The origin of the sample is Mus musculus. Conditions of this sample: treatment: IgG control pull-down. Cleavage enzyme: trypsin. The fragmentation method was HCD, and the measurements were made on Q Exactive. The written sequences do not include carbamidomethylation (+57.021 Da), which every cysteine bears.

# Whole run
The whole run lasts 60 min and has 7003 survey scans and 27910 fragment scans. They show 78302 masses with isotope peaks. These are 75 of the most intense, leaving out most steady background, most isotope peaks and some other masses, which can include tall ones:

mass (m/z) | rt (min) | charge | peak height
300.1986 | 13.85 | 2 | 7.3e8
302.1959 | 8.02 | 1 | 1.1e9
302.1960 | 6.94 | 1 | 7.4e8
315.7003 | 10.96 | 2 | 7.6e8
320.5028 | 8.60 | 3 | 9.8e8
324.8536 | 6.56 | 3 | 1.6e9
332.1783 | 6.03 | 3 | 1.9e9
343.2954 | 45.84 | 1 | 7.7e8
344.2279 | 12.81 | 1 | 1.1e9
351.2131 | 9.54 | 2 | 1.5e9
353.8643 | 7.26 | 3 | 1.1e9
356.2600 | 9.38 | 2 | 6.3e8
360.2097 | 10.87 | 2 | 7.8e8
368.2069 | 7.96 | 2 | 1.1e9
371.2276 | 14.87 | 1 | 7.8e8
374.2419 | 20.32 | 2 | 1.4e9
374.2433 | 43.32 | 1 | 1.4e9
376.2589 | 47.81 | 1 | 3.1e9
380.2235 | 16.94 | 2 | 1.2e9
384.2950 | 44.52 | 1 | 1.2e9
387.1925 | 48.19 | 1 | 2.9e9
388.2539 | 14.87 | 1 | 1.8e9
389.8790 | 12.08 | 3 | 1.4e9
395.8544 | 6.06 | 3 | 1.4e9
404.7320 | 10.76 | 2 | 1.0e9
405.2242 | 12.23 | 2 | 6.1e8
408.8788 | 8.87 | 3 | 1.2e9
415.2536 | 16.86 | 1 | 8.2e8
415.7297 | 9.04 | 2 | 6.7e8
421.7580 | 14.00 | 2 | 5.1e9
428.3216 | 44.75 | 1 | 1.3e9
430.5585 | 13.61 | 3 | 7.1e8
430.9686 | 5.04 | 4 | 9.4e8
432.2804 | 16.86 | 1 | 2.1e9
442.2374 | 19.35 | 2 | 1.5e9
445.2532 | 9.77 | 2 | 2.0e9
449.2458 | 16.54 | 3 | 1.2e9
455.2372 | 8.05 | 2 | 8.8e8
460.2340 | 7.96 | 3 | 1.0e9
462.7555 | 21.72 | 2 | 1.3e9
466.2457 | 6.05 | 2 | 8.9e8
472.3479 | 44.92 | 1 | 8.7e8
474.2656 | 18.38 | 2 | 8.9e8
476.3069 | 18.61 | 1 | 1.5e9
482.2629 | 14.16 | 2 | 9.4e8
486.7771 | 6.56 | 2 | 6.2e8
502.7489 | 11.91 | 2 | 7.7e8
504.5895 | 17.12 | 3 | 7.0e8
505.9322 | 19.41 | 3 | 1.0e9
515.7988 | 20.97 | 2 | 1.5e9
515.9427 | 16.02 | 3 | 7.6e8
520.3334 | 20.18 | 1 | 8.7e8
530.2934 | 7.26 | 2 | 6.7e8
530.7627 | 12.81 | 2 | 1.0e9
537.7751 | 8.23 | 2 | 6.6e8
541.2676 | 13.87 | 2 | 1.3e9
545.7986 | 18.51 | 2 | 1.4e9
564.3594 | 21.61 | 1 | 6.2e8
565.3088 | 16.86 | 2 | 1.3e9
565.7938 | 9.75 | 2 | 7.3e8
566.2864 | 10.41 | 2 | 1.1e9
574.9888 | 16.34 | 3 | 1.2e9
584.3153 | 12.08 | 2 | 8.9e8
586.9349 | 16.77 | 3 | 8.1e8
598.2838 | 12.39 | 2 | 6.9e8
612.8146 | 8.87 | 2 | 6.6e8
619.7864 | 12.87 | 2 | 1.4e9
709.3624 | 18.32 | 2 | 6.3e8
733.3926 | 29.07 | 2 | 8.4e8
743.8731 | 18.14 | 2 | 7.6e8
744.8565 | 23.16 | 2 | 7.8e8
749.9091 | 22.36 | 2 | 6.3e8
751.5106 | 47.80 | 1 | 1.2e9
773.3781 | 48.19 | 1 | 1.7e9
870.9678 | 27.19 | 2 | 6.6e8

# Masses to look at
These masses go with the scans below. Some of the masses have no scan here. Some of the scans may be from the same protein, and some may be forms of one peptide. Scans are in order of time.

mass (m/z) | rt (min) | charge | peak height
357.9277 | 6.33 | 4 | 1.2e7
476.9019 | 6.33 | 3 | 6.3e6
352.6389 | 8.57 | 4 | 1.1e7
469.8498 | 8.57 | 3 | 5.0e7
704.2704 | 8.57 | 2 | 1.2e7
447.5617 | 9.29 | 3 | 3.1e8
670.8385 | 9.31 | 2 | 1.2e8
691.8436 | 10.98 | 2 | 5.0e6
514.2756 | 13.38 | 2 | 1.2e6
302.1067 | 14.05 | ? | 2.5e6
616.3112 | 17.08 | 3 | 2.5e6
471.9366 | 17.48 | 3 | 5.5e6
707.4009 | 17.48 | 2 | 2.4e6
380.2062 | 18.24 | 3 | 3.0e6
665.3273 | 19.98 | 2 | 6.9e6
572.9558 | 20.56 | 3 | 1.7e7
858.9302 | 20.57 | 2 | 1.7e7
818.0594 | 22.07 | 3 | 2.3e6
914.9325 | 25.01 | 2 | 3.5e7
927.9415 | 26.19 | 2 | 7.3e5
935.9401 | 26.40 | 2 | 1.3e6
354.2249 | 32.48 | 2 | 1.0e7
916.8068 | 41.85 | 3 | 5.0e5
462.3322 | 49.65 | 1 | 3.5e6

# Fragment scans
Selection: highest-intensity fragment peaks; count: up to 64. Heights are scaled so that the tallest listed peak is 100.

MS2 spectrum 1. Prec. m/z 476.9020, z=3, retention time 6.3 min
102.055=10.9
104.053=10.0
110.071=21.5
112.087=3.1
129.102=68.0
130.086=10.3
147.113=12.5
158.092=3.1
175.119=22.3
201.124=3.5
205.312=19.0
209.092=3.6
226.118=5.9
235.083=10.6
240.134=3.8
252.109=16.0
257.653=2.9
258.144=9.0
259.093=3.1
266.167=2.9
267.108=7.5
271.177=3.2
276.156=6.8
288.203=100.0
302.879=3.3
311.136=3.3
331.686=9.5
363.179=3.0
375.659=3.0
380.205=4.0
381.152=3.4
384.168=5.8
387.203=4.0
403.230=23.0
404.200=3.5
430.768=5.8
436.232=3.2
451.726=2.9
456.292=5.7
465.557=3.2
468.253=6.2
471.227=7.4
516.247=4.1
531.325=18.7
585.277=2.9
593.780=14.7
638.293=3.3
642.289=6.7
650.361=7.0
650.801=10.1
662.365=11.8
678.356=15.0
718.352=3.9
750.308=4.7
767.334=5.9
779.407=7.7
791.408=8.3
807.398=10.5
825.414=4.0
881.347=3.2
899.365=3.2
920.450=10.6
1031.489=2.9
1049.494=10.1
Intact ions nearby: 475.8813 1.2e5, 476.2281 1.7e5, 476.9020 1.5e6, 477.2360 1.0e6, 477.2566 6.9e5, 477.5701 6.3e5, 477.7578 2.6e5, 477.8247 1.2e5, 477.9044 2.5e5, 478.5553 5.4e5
Fragment annotation: 175.119 = y(1)+; 288.203 = y(2)+; 403.230 = y(3)+; 531.325 = y(4)+; 266.167 = y(4)++; 662.365 = y(5)+; 331.686 = y(5)++; 791.408 = y(6)+; 920.450 = y(7)+; 1049.494 = y(8)+; 593.780 = y(9)++; 650.801 = y(10)++; 380.205 = b(3)+; 638.293 = b(5)+; 767.334 = b(6)+; 384.168 = b(6)++; 158.092 = y(1)-NH3+; 271.177 = y(2)-NH3+; 257.653 = y(4)-NH3++; 387.203 = y(6)-H2O++; 451.726 = y(7)-H2O++; 1031.489 = y(8)-H2O+; 516.247 = y(8)-H2O++; 642.289 = y(10)-NH3++; 226.118 = b(2)-NH3+; 363.179 = b(3)-NH3+; 311.136 = b(5)-NH3++; 750.308 = b(6)-NH3+; 375.659 = b(6)-NH3++; 881.347 = b(7)-NH3+; 471.227 = precursor-NH3+++; 252.109 = int NH; 259.093 = int EE; 267.108 = int HE; 381.152 = int NHE; 102.055 = imm E; 104.053 = imm M; 110.071 = imm H; 112.087 = imm R-NH3
Shortlist:
* KNHEEEMKDLR: 0.99

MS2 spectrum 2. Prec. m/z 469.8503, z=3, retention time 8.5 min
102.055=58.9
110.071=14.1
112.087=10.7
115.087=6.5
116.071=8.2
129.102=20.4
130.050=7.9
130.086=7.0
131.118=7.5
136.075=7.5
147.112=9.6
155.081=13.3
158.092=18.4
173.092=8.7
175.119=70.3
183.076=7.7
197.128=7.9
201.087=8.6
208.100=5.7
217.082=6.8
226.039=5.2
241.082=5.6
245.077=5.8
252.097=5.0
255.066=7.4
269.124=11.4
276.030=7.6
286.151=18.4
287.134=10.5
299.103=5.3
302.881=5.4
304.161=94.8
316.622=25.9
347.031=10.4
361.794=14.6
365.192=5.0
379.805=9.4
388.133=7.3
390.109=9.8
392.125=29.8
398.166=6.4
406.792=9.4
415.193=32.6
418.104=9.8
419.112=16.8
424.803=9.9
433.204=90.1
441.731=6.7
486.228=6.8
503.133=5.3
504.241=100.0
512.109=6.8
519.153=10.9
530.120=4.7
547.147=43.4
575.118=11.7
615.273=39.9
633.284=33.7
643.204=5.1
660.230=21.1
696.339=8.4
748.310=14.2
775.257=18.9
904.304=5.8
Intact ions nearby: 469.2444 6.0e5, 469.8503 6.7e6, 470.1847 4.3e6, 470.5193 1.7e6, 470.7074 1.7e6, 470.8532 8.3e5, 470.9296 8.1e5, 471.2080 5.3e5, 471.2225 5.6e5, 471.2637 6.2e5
Fragment annotation: 175.119 = y(1)+; 304.161 = y(2)+; 433.204 = y(3)+; 504.241 = y(4)+; 633.284 = y(5)+; 748.310 = y(6)+; 365.192 = b(3)+; 547.147 = b(4)+; 660.230 = b(5)+; 775.257 = b(6)+; 388.133 = b(6)++; 904.304 = b(7)+; 158.092 = y(1)-NH3+; 286.151 = y(2)-H2O+; 287.134 = y(2)-NH3+; 415.193 = y(3)-H2O+; 208.100 = y(3)-H2O++; 486.228 = y(4)-H2O+; 615.273 = y(5)-H2O+; 530.120 = b(4)-NH3+; 643.204 = b(5)-NH3+; 519.153 = a(4)+; 173.092 = int EA-CO; 183.076 = int EA-H2O; 201.087 = int EA; 217.082 = int DE-CO; 245.077 = int DE; 102.055 = imm E; 110.071 = imm H; 112.087 = imm R-NH3
Shortlist:
* VQHELDEAEER + an iron(III) ion in place of three protons (+52.911 Da) (site open): 0.90

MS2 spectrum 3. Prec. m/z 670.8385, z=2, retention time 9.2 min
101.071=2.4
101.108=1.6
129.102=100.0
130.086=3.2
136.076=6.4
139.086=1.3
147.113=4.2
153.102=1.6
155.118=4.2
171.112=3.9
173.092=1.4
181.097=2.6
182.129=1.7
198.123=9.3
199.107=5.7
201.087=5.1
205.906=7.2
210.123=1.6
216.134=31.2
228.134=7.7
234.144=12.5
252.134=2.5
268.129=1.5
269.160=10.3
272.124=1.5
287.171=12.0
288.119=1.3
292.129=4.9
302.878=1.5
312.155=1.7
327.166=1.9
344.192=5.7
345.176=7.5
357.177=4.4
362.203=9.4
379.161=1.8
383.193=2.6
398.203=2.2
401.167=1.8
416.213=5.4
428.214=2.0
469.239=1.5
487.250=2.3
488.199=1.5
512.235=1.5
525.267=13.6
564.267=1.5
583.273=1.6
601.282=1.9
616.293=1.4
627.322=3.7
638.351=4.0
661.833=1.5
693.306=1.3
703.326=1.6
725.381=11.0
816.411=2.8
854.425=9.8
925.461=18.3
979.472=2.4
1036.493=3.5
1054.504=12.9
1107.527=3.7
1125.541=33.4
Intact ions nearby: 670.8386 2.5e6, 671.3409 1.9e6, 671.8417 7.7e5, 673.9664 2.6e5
Fragment annotation: 147.113 = y(1)+; 234.144 = y(2)+; 362.203 = y(3)+; 525.267 = y(4)+; 638.351 = y(5)+; 725.381 = y(6)+; 854.425 = y(7)+; 925.461 = y(8)+; 1054.504 = y(9)+; 1125.541 = y(10)+; 627.322 = y(11)++; 216.134 = b(2)+; 287.171 = b(3)+; 416.213 = b(4)+; 487.250 = b(5)+; 616.293 = b(6)+; 703.326 = b(7)+; 816.411 = b(8)+; 979.472 = b(9)+; 1107.527 = b(10)+; 129.102 = y(1)-H2O+; 130.086 = y(1)-NH3+; 344.192 = y(3)-H2O+; 345.176 = y(3)-NH3+; 1036.493 = y(9)-H2O+; 198.123 = b(2)-H2O+; 199.107 = b(2)-NH3+; 269.160 = b(3)-H2O+; 398.203 = b(4)-H2O+; 469.239 = b(5)-H2O+; 661.833 = precursor-H2O++; 173.092 = int AE-CO; 201.087 = int AE; 272.124 = int AEA; 288.119 = int AES; 292.129 = int YQ; 379.161 = int YQS; 401.167 = int AEAE; 101.071 = imm Q; 101.108 = imm K; 136.076 = imm Y
Shortlist:
* SKAEAESLYQSK: 0.99

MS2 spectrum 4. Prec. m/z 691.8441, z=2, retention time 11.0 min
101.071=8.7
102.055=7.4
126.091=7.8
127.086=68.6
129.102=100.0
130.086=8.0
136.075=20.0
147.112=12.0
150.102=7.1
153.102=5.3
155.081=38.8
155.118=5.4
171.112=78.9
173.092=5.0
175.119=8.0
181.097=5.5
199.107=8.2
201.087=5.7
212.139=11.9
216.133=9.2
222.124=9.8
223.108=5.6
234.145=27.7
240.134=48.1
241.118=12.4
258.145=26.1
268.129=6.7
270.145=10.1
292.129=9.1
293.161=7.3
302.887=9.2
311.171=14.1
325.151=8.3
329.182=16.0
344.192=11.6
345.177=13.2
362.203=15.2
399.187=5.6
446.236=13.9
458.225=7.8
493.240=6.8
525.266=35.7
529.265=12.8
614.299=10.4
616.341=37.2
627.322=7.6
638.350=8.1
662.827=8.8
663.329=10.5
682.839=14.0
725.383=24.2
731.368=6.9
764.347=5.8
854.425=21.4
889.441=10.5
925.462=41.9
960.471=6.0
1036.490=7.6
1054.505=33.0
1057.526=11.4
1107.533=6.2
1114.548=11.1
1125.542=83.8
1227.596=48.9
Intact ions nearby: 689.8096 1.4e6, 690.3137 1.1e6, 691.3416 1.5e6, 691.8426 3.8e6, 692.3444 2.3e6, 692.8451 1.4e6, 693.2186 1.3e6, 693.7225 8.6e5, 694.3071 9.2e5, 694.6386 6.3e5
Against scan 3, this peptide measures about 42.01 Da heavier. Recurring here: scan 3's y(4)+, y(5)+, y(6)+, y(7)+, y(8)+, y(9)+, y(10)+ and y(11)++. Shifted by that mass: that scan's b(2)+ to 258.145, b(3)+ to 329.182, b(4)+ to 458.225, b(5)+ to 529.265.
Fragment annotation: 147.112 = y(1)+; 234.145 = y(2)+; 362.203 = y(3)+; 525.266 = y(4)+; 638.350 = y(5)+; 725.383 = y(6)+; 854.425 = y(7)+; 925.462 = y(8)+; 1054.505 = y(9)+; 1125.542 = y(10)+; 627.322 = y(11)++; 258.145 = b(2)+; 329.182 = b(3)+; 458.225 = b(4)+; 529.265 = b(5)+; 129.102 = y(1)-H2O+; 130.086 = y(1)-NH3+; 216.133 = y(2)-H2O+; 344.192 = y(3)-H2O+; 345.177 = y(3)-NH3+; 1036.490 = y(9)-H2O+; 1107.533 = y(10)-H2O+; 240.134 = b(2)-H2O+; 241.118 = b(2)-NH3+; 311.171 = b(3)-H2O+; 102.055 = a(1)+; 682.839 = precursor-H2O++; 173.092 = int AE-CO; 201.087 = int AE; 292.129 = int YQ; 101.071 = imm Q; 136.075 = imm Y
Shortlist:
* [Acetyl]-SKAEAESLYQSK: 0.75
* SK[Acetyl]AEAESLYQSK: 0.25

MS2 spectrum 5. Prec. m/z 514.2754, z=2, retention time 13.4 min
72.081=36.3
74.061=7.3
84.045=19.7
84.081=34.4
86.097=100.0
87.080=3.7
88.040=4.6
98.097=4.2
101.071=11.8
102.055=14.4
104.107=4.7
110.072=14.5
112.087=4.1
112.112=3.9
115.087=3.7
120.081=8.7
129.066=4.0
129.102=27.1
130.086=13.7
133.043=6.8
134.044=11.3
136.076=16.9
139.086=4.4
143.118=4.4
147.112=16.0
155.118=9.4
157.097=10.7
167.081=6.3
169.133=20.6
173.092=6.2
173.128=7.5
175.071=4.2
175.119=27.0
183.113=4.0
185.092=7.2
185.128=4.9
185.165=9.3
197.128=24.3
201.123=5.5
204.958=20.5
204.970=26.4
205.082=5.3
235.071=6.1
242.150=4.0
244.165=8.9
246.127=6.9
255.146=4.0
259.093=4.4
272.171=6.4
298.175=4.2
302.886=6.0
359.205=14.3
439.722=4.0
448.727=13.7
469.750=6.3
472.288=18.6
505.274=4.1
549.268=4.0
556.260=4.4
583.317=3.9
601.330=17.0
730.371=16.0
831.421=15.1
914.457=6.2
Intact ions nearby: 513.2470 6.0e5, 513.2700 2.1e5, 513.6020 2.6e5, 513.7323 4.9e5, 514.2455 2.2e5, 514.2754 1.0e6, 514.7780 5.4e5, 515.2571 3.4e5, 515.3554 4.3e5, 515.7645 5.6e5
Fragment annotation: 175.119 = y(1)+; 272.171 = y(2)+; 359.205 = y(3)+; 472.288 = y(4)+; 601.330 = y(5)+; 730.371 = y(6)+; 831.421 = y(7)+; 197.128 = b(2)+; 298.175 = b(3)+; 556.260 = b(5)+; 255.146 = y(2)-NH3+; 583.317 = y(5)-H2O+; 112.112 = a(1)+; 169.133 = a(2)+; 505.274 = precursor-H2O++; 74.061 = imm T; 84.045 = imm E-H2O; 86.097 = imm L/I; 102.055 = imm E; 112.087 = imm R-NH3
Shortlist:
* [Delta:H(2)C(2)]-LGTEEISPR: 0.70

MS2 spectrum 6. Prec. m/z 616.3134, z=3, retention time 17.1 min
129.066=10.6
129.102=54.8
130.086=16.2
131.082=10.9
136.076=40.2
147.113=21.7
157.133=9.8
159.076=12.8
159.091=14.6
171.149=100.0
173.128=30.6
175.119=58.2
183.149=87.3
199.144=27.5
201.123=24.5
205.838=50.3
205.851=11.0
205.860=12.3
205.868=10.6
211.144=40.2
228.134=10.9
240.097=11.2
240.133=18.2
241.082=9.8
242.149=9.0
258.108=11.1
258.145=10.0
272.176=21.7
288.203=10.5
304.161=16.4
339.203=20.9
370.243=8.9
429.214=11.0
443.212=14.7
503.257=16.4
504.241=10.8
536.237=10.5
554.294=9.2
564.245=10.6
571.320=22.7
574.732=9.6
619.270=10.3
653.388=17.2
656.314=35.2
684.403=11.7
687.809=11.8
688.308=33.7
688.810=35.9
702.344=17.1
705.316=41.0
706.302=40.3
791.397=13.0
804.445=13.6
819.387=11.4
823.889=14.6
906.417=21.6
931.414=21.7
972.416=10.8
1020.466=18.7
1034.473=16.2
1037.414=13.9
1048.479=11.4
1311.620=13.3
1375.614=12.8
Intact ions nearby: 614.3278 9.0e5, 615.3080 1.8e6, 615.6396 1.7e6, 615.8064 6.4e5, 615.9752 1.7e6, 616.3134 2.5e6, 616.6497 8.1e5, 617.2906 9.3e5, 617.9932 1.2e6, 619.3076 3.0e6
Fragment annotation: 175.119 = y(1)+; 304.161 = y(2)+; 504.241 = y(4)+; 619.270 = y(5)+; 706.302 = y(6)+; 819.387 = y(7)+; 906.417 = y(8)+; 1034.473 = y(9)+; 370.243 = b(3)+; 571.320 = b(5)+; 684.403 = b(6)+; 240.133 = b(2)-NH3+; 554.294 = b(5)-NH3+
Shortlist:
* KQISNLQQSISDAEQ[Deamidated]R selected as M+1: 0.80
* KQISNLQ[Deamidated]QSISDAEQ[Deamidated]R: 0.10

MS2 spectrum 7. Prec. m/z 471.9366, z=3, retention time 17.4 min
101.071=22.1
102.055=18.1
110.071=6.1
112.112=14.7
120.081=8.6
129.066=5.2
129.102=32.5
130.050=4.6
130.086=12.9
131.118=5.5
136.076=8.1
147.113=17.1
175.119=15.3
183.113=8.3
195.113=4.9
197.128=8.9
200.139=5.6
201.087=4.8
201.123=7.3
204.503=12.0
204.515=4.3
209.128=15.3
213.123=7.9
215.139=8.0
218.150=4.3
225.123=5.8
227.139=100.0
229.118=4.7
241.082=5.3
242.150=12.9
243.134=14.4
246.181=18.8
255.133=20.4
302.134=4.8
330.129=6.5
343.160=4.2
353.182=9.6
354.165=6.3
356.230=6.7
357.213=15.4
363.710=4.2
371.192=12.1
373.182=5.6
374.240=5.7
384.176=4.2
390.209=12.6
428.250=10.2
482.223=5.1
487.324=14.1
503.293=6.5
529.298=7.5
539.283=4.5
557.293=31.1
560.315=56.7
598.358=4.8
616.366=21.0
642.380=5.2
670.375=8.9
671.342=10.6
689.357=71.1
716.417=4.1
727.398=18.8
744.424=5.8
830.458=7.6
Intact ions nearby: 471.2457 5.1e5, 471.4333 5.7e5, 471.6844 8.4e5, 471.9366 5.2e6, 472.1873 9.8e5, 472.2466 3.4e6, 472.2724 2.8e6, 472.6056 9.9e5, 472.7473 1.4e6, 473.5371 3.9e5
Fragment annotation: 147.113 = y(1)+; 374.240 = y(3)+; 487.324 = y(4)+; 529.298 = y(9)++; 357.213 = b(4)+; 428.250 = b(5)+; 557.293 = b(6)+; 727.398 = b(7)+; 129.102 = y(1)-H2O+; 130.086 = y(1)-NH3+; 356.230 = y(3)-H2O+; 670.375 = y(6)-NH3+; 539.283 = b(6)-H2O+; 102.055 = imm E
Shortlist:
* TAIAAEK[Acetyl]EALNLK: 0.90

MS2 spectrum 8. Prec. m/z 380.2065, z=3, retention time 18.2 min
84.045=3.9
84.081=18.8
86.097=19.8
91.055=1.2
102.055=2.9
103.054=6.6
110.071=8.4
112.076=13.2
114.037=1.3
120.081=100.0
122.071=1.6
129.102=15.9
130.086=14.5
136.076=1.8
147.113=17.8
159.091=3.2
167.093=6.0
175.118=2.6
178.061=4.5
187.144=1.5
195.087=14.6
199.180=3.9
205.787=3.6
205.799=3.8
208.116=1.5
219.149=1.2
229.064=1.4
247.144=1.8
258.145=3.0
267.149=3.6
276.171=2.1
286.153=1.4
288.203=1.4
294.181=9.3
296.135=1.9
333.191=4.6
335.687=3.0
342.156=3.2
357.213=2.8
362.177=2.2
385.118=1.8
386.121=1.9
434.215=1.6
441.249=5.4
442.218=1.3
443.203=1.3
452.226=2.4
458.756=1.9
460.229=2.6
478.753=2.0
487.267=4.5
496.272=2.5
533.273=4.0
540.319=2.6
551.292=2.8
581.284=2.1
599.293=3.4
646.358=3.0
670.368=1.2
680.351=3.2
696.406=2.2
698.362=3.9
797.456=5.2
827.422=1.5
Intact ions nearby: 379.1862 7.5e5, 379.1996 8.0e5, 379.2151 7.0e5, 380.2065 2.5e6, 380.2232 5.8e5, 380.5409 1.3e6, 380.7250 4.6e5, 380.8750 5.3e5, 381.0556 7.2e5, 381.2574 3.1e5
Fragment annotation: no ion series assigned
Shortlist: no reliable match

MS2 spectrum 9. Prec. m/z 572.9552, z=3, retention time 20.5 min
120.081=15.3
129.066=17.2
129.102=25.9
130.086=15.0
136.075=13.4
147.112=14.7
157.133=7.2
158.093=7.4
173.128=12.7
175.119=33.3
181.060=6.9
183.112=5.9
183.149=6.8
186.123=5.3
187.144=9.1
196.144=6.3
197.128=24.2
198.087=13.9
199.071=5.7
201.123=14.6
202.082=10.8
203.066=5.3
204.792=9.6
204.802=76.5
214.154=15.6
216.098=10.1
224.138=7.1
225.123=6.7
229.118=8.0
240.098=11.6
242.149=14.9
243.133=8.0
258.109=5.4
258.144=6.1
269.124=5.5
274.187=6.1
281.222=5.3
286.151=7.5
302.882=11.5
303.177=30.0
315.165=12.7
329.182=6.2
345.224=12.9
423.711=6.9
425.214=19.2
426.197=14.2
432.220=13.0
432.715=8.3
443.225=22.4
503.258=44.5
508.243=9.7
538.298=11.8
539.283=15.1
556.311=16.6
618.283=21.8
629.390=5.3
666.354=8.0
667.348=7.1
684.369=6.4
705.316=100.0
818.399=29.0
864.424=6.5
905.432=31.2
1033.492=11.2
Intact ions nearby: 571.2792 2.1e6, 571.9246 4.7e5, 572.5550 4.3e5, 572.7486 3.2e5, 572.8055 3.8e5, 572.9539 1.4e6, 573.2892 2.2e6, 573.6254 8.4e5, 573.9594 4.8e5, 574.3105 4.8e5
Fragment annotation: 175.119 = y(1)+; 303.177 = y(2)+; 432.220 = y(3)+; 503.258 = y(4)+; 618.283 = y(5)+; 705.316 = y(6)+; 818.399 = y(7)+; 905.432 = y(8)+; 1033.492 = y(9)+; 242.149 = b(2)+; 329.182 = b(3)+; 443.225 = b(4)+; 556.311 = b(5)+; 684.369 = b(6)+; 158.093 = y(1)-NH3+; 286.151 = y(2)-NH3+; 508.243 = y(9)-H2O++; 224.138 = b(2)-H2O+; 225.123 = b(2)-NH3+; 425.214 = b(4)-H2O+; 426.197 = b(4)-NH3+; 538.298 = b(5)-H2O+; 539.283 = b(5)-NH3+; 666.354 = b(6)-H2O+; 214.154 = a(2)+; 173.128 = int IS-CO; 183.112 = int IS-H2O; 198.087 = int QS-H2O; 201.123 = int IS; 202.082 = int SN; 203.066 = int SD; 216.098 = int QS; 240.098 = int EQ-H2O; 258.109 = int EQ; 315.165 = int ISN
Shortlist:
* QISNLQQSISDAEQR: 0.99

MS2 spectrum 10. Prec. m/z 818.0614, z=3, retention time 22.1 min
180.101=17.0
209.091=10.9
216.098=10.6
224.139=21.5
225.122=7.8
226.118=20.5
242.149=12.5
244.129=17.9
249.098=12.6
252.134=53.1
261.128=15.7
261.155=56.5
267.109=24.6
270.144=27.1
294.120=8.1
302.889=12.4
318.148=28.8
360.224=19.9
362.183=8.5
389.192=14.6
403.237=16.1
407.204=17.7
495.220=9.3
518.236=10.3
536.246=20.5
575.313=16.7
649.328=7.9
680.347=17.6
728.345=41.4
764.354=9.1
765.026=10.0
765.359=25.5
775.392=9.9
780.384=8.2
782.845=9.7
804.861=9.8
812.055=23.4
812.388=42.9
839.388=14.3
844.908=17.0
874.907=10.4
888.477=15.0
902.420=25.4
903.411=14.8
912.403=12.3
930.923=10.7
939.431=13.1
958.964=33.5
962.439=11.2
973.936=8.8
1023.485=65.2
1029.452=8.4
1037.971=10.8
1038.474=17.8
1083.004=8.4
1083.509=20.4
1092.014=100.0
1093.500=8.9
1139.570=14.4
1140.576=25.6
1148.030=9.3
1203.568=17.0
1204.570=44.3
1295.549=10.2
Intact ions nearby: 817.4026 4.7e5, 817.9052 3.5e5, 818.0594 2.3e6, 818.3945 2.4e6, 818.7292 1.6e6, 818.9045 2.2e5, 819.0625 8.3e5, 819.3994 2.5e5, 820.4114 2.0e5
Fragment annotation: 261.155 = y(2)+; 360.224 = y(3)+; 575.313 = y(5)+; 775.392 = y(7)+; 888.477 = y(8)+; 680.347 = y(12)++; 780.384 = y(14)++; 844.908 = y(15)++; 902.420 = y(16)++; 958.964 = y(17)++; 1023.485 = y(18)++; 1092.014 = y(19)++; 728.345 = y(19)+++; 270.144 = b(2)+; 407.204 = b(3)+; 536.246 = b(4)+; 649.328 = b(5)+; 764.354 = b(6)+; 782.845 = b(13)++; 839.388 = b(14)++; 874.907 = b(15)++; 939.431 = b(16)++; 244.129 = y(2)-NH3+; 1083.004 = y(19)-H2O++; 1083.509 = y(19)-NH3++; 252.134 = b(2)-H2O+; 389.192 = b(3)-H2O+; 518.236 = b(4)-H2O+; 930.923 = b(16)-NH3++; 973.936 = b(17)-H2O++; 1037.971 = b(18)-H2O++; 242.149 = a(2)+; 812.055 = precursor-H2O+++; 812.388 = precursor-NH3+++; 216.098 = int SQ; 249.098 = int HE-H2O; 267.109 = int HE; 495.220 = int HELD; 1038.474 = b(18)-H2O++ M+1
Shortlist:
* [Acetyl]-VQHELDEAEERADIAESQVNK: 0.65

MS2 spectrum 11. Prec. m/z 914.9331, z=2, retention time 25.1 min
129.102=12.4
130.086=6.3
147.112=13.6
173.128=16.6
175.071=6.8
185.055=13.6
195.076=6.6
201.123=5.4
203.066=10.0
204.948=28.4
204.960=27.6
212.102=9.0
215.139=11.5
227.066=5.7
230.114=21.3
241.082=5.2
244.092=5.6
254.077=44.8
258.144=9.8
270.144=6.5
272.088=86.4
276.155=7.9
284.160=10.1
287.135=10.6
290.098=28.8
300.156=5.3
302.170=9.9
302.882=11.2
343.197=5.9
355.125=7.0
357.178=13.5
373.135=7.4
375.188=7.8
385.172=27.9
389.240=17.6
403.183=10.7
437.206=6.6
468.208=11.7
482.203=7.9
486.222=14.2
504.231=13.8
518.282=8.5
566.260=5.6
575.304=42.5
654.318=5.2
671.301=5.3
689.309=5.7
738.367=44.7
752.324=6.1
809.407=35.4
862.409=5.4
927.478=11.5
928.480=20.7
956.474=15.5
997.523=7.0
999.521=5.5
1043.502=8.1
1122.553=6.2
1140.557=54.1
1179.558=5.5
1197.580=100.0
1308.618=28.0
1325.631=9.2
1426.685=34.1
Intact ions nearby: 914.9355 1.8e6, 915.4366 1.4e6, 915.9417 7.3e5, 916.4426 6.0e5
Fragment annotation: 147.112 = y(1)+; 276.155 = y(2)+; 389.240 = y(3)+; 518.282 = y(4)+; 575.304 = y(5)+; 738.367 = y(6)+; 809.407 = y(7)+; 956.474 = y(8)+; 1043.502 = y(9)+; 1140.557 = y(10)+; 1197.580 = y(11)+; 1325.631 = y(12)+; 1426.685 = y(13)+; 203.066 = b(2)+; 290.098 = b(3)+; 403.183 = b(4)+; 504.231 = b(5)+; 689.309 = b(7)+; 129.102 = y(1)-H2O+; 130.086 = y(1)-NH3+; 258.144 = y(2)-H2O+; 1122.553 = y(10)-H2O+; 1179.558 = y(11)-H2O+; 1308.618 = y(12)-NH3+; 654.318 = y(12)-H2O++; 185.055 = b(2)-H2O+; 272.088 = b(3)-H2O+; 385.172 = b(4)-H2O+; 486.222 = b(5)-H2O+; 671.301 = b(7)-H2O+; 175.071 = a(2)+; 375.188 = a(4)+; 173.128 = int SI-CO; 201.123 = int SI; 212.102 = int TQ-H2O; 215.139 = int IT; 230.114 = int TQ; 284.160 = int SIT-H2O; 287.135 = int TQG; 300.156 = int GEL; 302.170 = int SIT; 343.197 = int ITQ; 566.260 = int PSFAY
Shortlist:
* DSSITQGPSFAYGELEK: 0.99

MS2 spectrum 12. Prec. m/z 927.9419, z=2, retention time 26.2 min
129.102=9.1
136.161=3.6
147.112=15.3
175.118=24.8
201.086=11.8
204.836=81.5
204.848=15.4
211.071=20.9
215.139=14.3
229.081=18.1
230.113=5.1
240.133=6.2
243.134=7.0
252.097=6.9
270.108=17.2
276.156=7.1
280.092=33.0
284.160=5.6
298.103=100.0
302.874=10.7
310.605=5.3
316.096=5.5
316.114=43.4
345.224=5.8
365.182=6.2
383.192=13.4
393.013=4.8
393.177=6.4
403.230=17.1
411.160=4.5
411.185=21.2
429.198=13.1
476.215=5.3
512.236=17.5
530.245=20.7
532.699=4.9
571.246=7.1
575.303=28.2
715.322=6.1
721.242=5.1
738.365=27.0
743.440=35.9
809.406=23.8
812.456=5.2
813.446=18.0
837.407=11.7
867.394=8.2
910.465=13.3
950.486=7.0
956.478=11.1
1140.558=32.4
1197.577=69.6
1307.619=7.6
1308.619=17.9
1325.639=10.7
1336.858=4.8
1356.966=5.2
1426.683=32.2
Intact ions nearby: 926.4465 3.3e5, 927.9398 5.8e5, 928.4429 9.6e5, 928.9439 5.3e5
Against scan 11, this peptide measures about 26.02 Da heavier. Recurring here: that scan's y(5)+, y(6)+, y(7)+, y(8)+, y(10)+, y(11)+, y(12)+ and y(13)+. Moved by the same mass: that scan's b(2)+ to 229.081, b(3)+ to 316.114, b(4)+ to 429.198, b(5)+ to 530.245, b(7)+ to 715.322.
Fragment annotation: 147.112 = y(1)+; 276.156 = y(2)+; 575.303 = y(5)+; 738.365 = y(6)+; 809.406 = y(7)+; 956.478 = y(8)+; 1140.558 = y(10)+; 1197.577 = y(11)+; 1325.639 = y(12)+; 1426.683 = y(13)+; 229.081 = b(2)+; 316.114 = b(3)+; 429.198 = b(4)+; 530.245 = b(5)+; 715.322 = b(7)+; 129.102 = y(1)-H2O+; 1307.619 = y(12)-H2O+; 1308.619 = y(12)-NH3+; 211.071 = b(2)-H2O+; 298.103 = b(3)-H2O+; 411.185 = b(4)-H2O+; 512.236 = b(5)-H2O+; 201.086 = a(2)+; 215.139 = int IT; 230.113 = int TQ; 243.134 = int EL
Shortlist:
* [Delta:H(2)C(2)]-DSSITQGPSFAYGELEK: 0.85

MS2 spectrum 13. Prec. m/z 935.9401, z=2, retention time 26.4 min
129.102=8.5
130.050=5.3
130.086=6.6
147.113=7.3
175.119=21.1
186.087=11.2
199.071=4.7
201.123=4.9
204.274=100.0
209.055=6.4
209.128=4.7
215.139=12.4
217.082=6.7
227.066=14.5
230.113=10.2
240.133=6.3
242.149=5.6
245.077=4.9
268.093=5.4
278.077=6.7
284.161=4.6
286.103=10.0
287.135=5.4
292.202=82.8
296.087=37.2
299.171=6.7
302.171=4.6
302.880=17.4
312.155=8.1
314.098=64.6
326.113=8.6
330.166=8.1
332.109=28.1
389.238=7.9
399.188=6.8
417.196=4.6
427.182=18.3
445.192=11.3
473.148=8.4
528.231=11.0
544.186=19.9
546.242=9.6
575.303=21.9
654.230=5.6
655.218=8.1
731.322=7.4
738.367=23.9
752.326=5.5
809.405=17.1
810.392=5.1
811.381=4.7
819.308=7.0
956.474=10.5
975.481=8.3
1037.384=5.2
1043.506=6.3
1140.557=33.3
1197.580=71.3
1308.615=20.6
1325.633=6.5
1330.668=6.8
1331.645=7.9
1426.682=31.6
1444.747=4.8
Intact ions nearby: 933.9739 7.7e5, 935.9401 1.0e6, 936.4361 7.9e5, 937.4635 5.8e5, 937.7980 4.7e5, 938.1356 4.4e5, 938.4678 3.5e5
Against scan 11, the neutral mass is about 42.01 Da heavier. Shared peaks include that scan's y(6)+, y(7)+, y(8)+, y(9)+, y(10)+, y(11)+, y(12)+ and y(13)+. Shifted by that mass: scan 11's b(2)+ to 245.077, b(3)+ to 332.109, b(4)+ to 445.192, b(5)+ to 546.242, b(7)+ to 731.322.
Fragment annotation: 147.113 = y(1)+; 389.238 = y(3)+; 575.303 = y(5)+; 738.367 = y(6)+; 809.405 = y(7)+; 956.474 = y(8)+; 1043.506 = y(9)+; 1140.557 = y(10)+; 1197.580 = y(11)+; 1325.633 = y(12)+; 1426.682 = y(13)+; 245.077 = b(2)+; 332.109 = b(3)+; 445.192 = b(4)+; 546.242 = b(5)+; 731.322 = b(7)+; 129.102 = y(1)-H2O+; 130.086 = y(1)-NH3+; 1308.615 = y(12)-NH3+; 227.066 = b(2)-H2O+; 314.098 = b(3)-H2O+; 427.182 = b(4)-H2O+; 528.231 = b(5)-H2O+; 130.050 = a(1)+; 217.082 = a(2)+; 417.196 = a(4)+; 186.087 = int QG; 201.123 = int SI; 215.139 = int IT; 230.113 = int TQ; 284.161 = int SIT-H2O; 287.135 = int TQG; 302.171 = int SIT
Shortlist:
* [Acetyl]-DSSITQGPSFAYGELEK: 0.85

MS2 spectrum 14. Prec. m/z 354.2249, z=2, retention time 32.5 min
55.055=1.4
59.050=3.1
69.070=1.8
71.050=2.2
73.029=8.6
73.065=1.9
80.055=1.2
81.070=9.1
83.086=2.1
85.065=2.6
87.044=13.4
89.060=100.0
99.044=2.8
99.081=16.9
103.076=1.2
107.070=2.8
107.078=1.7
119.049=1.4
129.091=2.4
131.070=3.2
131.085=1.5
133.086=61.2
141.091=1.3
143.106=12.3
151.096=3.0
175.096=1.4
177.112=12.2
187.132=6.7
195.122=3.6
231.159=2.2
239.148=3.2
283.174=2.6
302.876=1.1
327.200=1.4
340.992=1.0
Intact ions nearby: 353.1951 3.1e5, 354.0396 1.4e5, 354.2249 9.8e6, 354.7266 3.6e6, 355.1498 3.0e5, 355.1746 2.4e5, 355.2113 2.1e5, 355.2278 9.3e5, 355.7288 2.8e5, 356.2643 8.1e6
Fragment annotation: no ion series assigned
Shortlist: unidentified

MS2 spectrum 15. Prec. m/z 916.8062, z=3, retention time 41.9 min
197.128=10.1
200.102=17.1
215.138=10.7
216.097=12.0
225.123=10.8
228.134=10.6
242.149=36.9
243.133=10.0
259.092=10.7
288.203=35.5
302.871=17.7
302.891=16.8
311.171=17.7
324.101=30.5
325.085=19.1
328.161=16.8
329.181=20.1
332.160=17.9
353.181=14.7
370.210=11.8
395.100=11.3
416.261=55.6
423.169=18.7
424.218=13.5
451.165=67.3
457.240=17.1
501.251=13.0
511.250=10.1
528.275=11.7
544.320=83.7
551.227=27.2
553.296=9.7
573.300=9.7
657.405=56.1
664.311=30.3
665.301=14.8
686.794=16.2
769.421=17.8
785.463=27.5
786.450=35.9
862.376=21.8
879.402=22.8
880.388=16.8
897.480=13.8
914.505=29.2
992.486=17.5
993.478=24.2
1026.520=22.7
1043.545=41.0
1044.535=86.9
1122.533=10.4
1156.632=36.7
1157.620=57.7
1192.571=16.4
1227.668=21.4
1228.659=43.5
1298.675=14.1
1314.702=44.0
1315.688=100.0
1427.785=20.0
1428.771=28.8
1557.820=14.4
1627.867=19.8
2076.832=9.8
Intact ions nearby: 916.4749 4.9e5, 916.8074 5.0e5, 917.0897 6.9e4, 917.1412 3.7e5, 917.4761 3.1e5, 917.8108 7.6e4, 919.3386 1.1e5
Fragment annotation: 288.203 = y(2)+; 416.261 = y(3)+; 544.320 = y(4)+; 657.405 = y(5)+; 785.463 = y(6)+; 914.505 = y(7)+; 1043.545 = y(8)+; 1156.632 = y(9)+; 1227.668 = y(10)+; 1314.702 = y(11)+; 1427.785 = y(12)+; 324.101 = b(2)+; 423.169 = b(3)+; 551.227 = b(4)+; 664.311 = b(5)+; 880.388 = b(7)+; 993.478 = b(8)+; 1192.571 = b(10)+; 897.480 = y(7)-NH3+; 1026.520 = y(8)-NH3+; 769.421 = y(13)-H2O++; 862.376 = b(7)-H2O+; 200.102 = int QA; 215.138 = int Q[Deamidated]I-CO; 228.134 = int VQ; 242.149 = int QL; 243.133 = int Q[Deamidated]I; 259.092 = int EE; 311.171 = int QLS-H2O; 328.161 = int QAQ; 329.181 = int QLS; 370.210 = int QLQ; 501.251 = int CVQL
Shortlist:
* YCVQLSQ[Deamidated]IQAQISALEEQLQQIR selected as M+1: 0.45
* YCVQLSQIQAQ[Deamidated]ISALEEQLQQIR selected as M+1: 0.30

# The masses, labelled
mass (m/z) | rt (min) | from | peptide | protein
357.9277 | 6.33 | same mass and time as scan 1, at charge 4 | KNHEEEMKDLR | KRT10 of Homo sapiens (or a close relative), a contaminant
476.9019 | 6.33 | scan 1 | KNHEEEMKDLR | KRT10 of Homo sapiens (or a close relative), a contaminant
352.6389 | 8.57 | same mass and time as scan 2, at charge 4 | VQHELDEAEER and an iron(III) ion in place of three protons (+52.911 Da), position not fixed by the fragments | Myh6 (or a close relative)
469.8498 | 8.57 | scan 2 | VQHELDEAEER with an iron(III) ion in place of three protons (+52.911 Da) (unlocalised) | Myh6 (or a close relative)
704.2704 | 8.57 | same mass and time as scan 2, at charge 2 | VQHELDEAEER with an iron(III) ion in place of three protons (+52.911 Da) (unlocalised) | Myh6 (or a close relative)
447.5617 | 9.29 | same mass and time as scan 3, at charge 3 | SKAEAESLYQSK | KRT1 of Homo sapiens (or a close relative), a contaminant
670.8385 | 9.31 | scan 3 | SKAEAESLYQSK | KRT1 of Homo sapiens (or a close relative), a contaminant
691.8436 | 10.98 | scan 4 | [Acetyl]-SKAEAESLYQSK (site uncertain) | KRT1 of Homo sapiens (or a close relative), a contaminant
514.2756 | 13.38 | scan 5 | [Delta:H(2)C(2)]-LGTEEISPR (uncertain) | Myo1c, if the peptide is right
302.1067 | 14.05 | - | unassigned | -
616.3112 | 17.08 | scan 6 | KQISNLQQSISDAEQ[Deamidated]R selected as M+1 (uncertain) | KRT1 of Homo sapiens (or a close relative), a contaminant
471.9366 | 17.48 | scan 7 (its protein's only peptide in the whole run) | TAIAAEK[Acetyl]EALNLK | Dnah12 (rests on one peptide)
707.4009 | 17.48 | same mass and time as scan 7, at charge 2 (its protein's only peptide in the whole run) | TAIAAEK[Acetyl]EALNLK | Dnah12 (rests on one peptide)
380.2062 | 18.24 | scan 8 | unassigned | -
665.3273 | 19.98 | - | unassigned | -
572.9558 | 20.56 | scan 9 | QISNLQQSISDAEQR | KRT1 of Homo sapiens (or a close relative), a contaminant
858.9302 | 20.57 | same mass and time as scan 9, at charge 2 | QISNLQQSISDAEQR | KRT1 of Homo sapiens (or a close relative), a contaminant
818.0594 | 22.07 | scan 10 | [Acetyl]-VQHELDEAEERADIAESQVNK (uncertain) | Myh6 (or a close relative), if the peptide is right
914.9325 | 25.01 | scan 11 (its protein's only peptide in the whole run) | DSSITQGPSFAYGELEK | Myh11 (rests on one peptide)
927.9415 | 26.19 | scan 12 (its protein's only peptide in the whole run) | [Delta:H(2)C(2)]-DSSITQGPSFAYGELEK | Myh11 (rests on one peptide)
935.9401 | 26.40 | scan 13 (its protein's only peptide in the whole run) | [Acetyl]-DSSITQGPSFAYGELEK | Myh11 (rests on one peptide)
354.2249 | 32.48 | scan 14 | unassigned | -
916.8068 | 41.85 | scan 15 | YCVQLSQ[Deamidated]IQAQISALEEQLQQIR selected as M+1 (only a guess) | KRT10 of Homo sapiens (or a close relative), a contaminant, if the peptide is right
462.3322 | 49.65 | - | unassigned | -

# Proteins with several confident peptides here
- Scans 3, 4, 6 and 9: 3 peptides of Keratin, type II cytoskeletal 1 (KRT1, P04264, Homo sapiens), a common contaminant. These scans cover residues 365-376 and 417-432 of its 644 residues.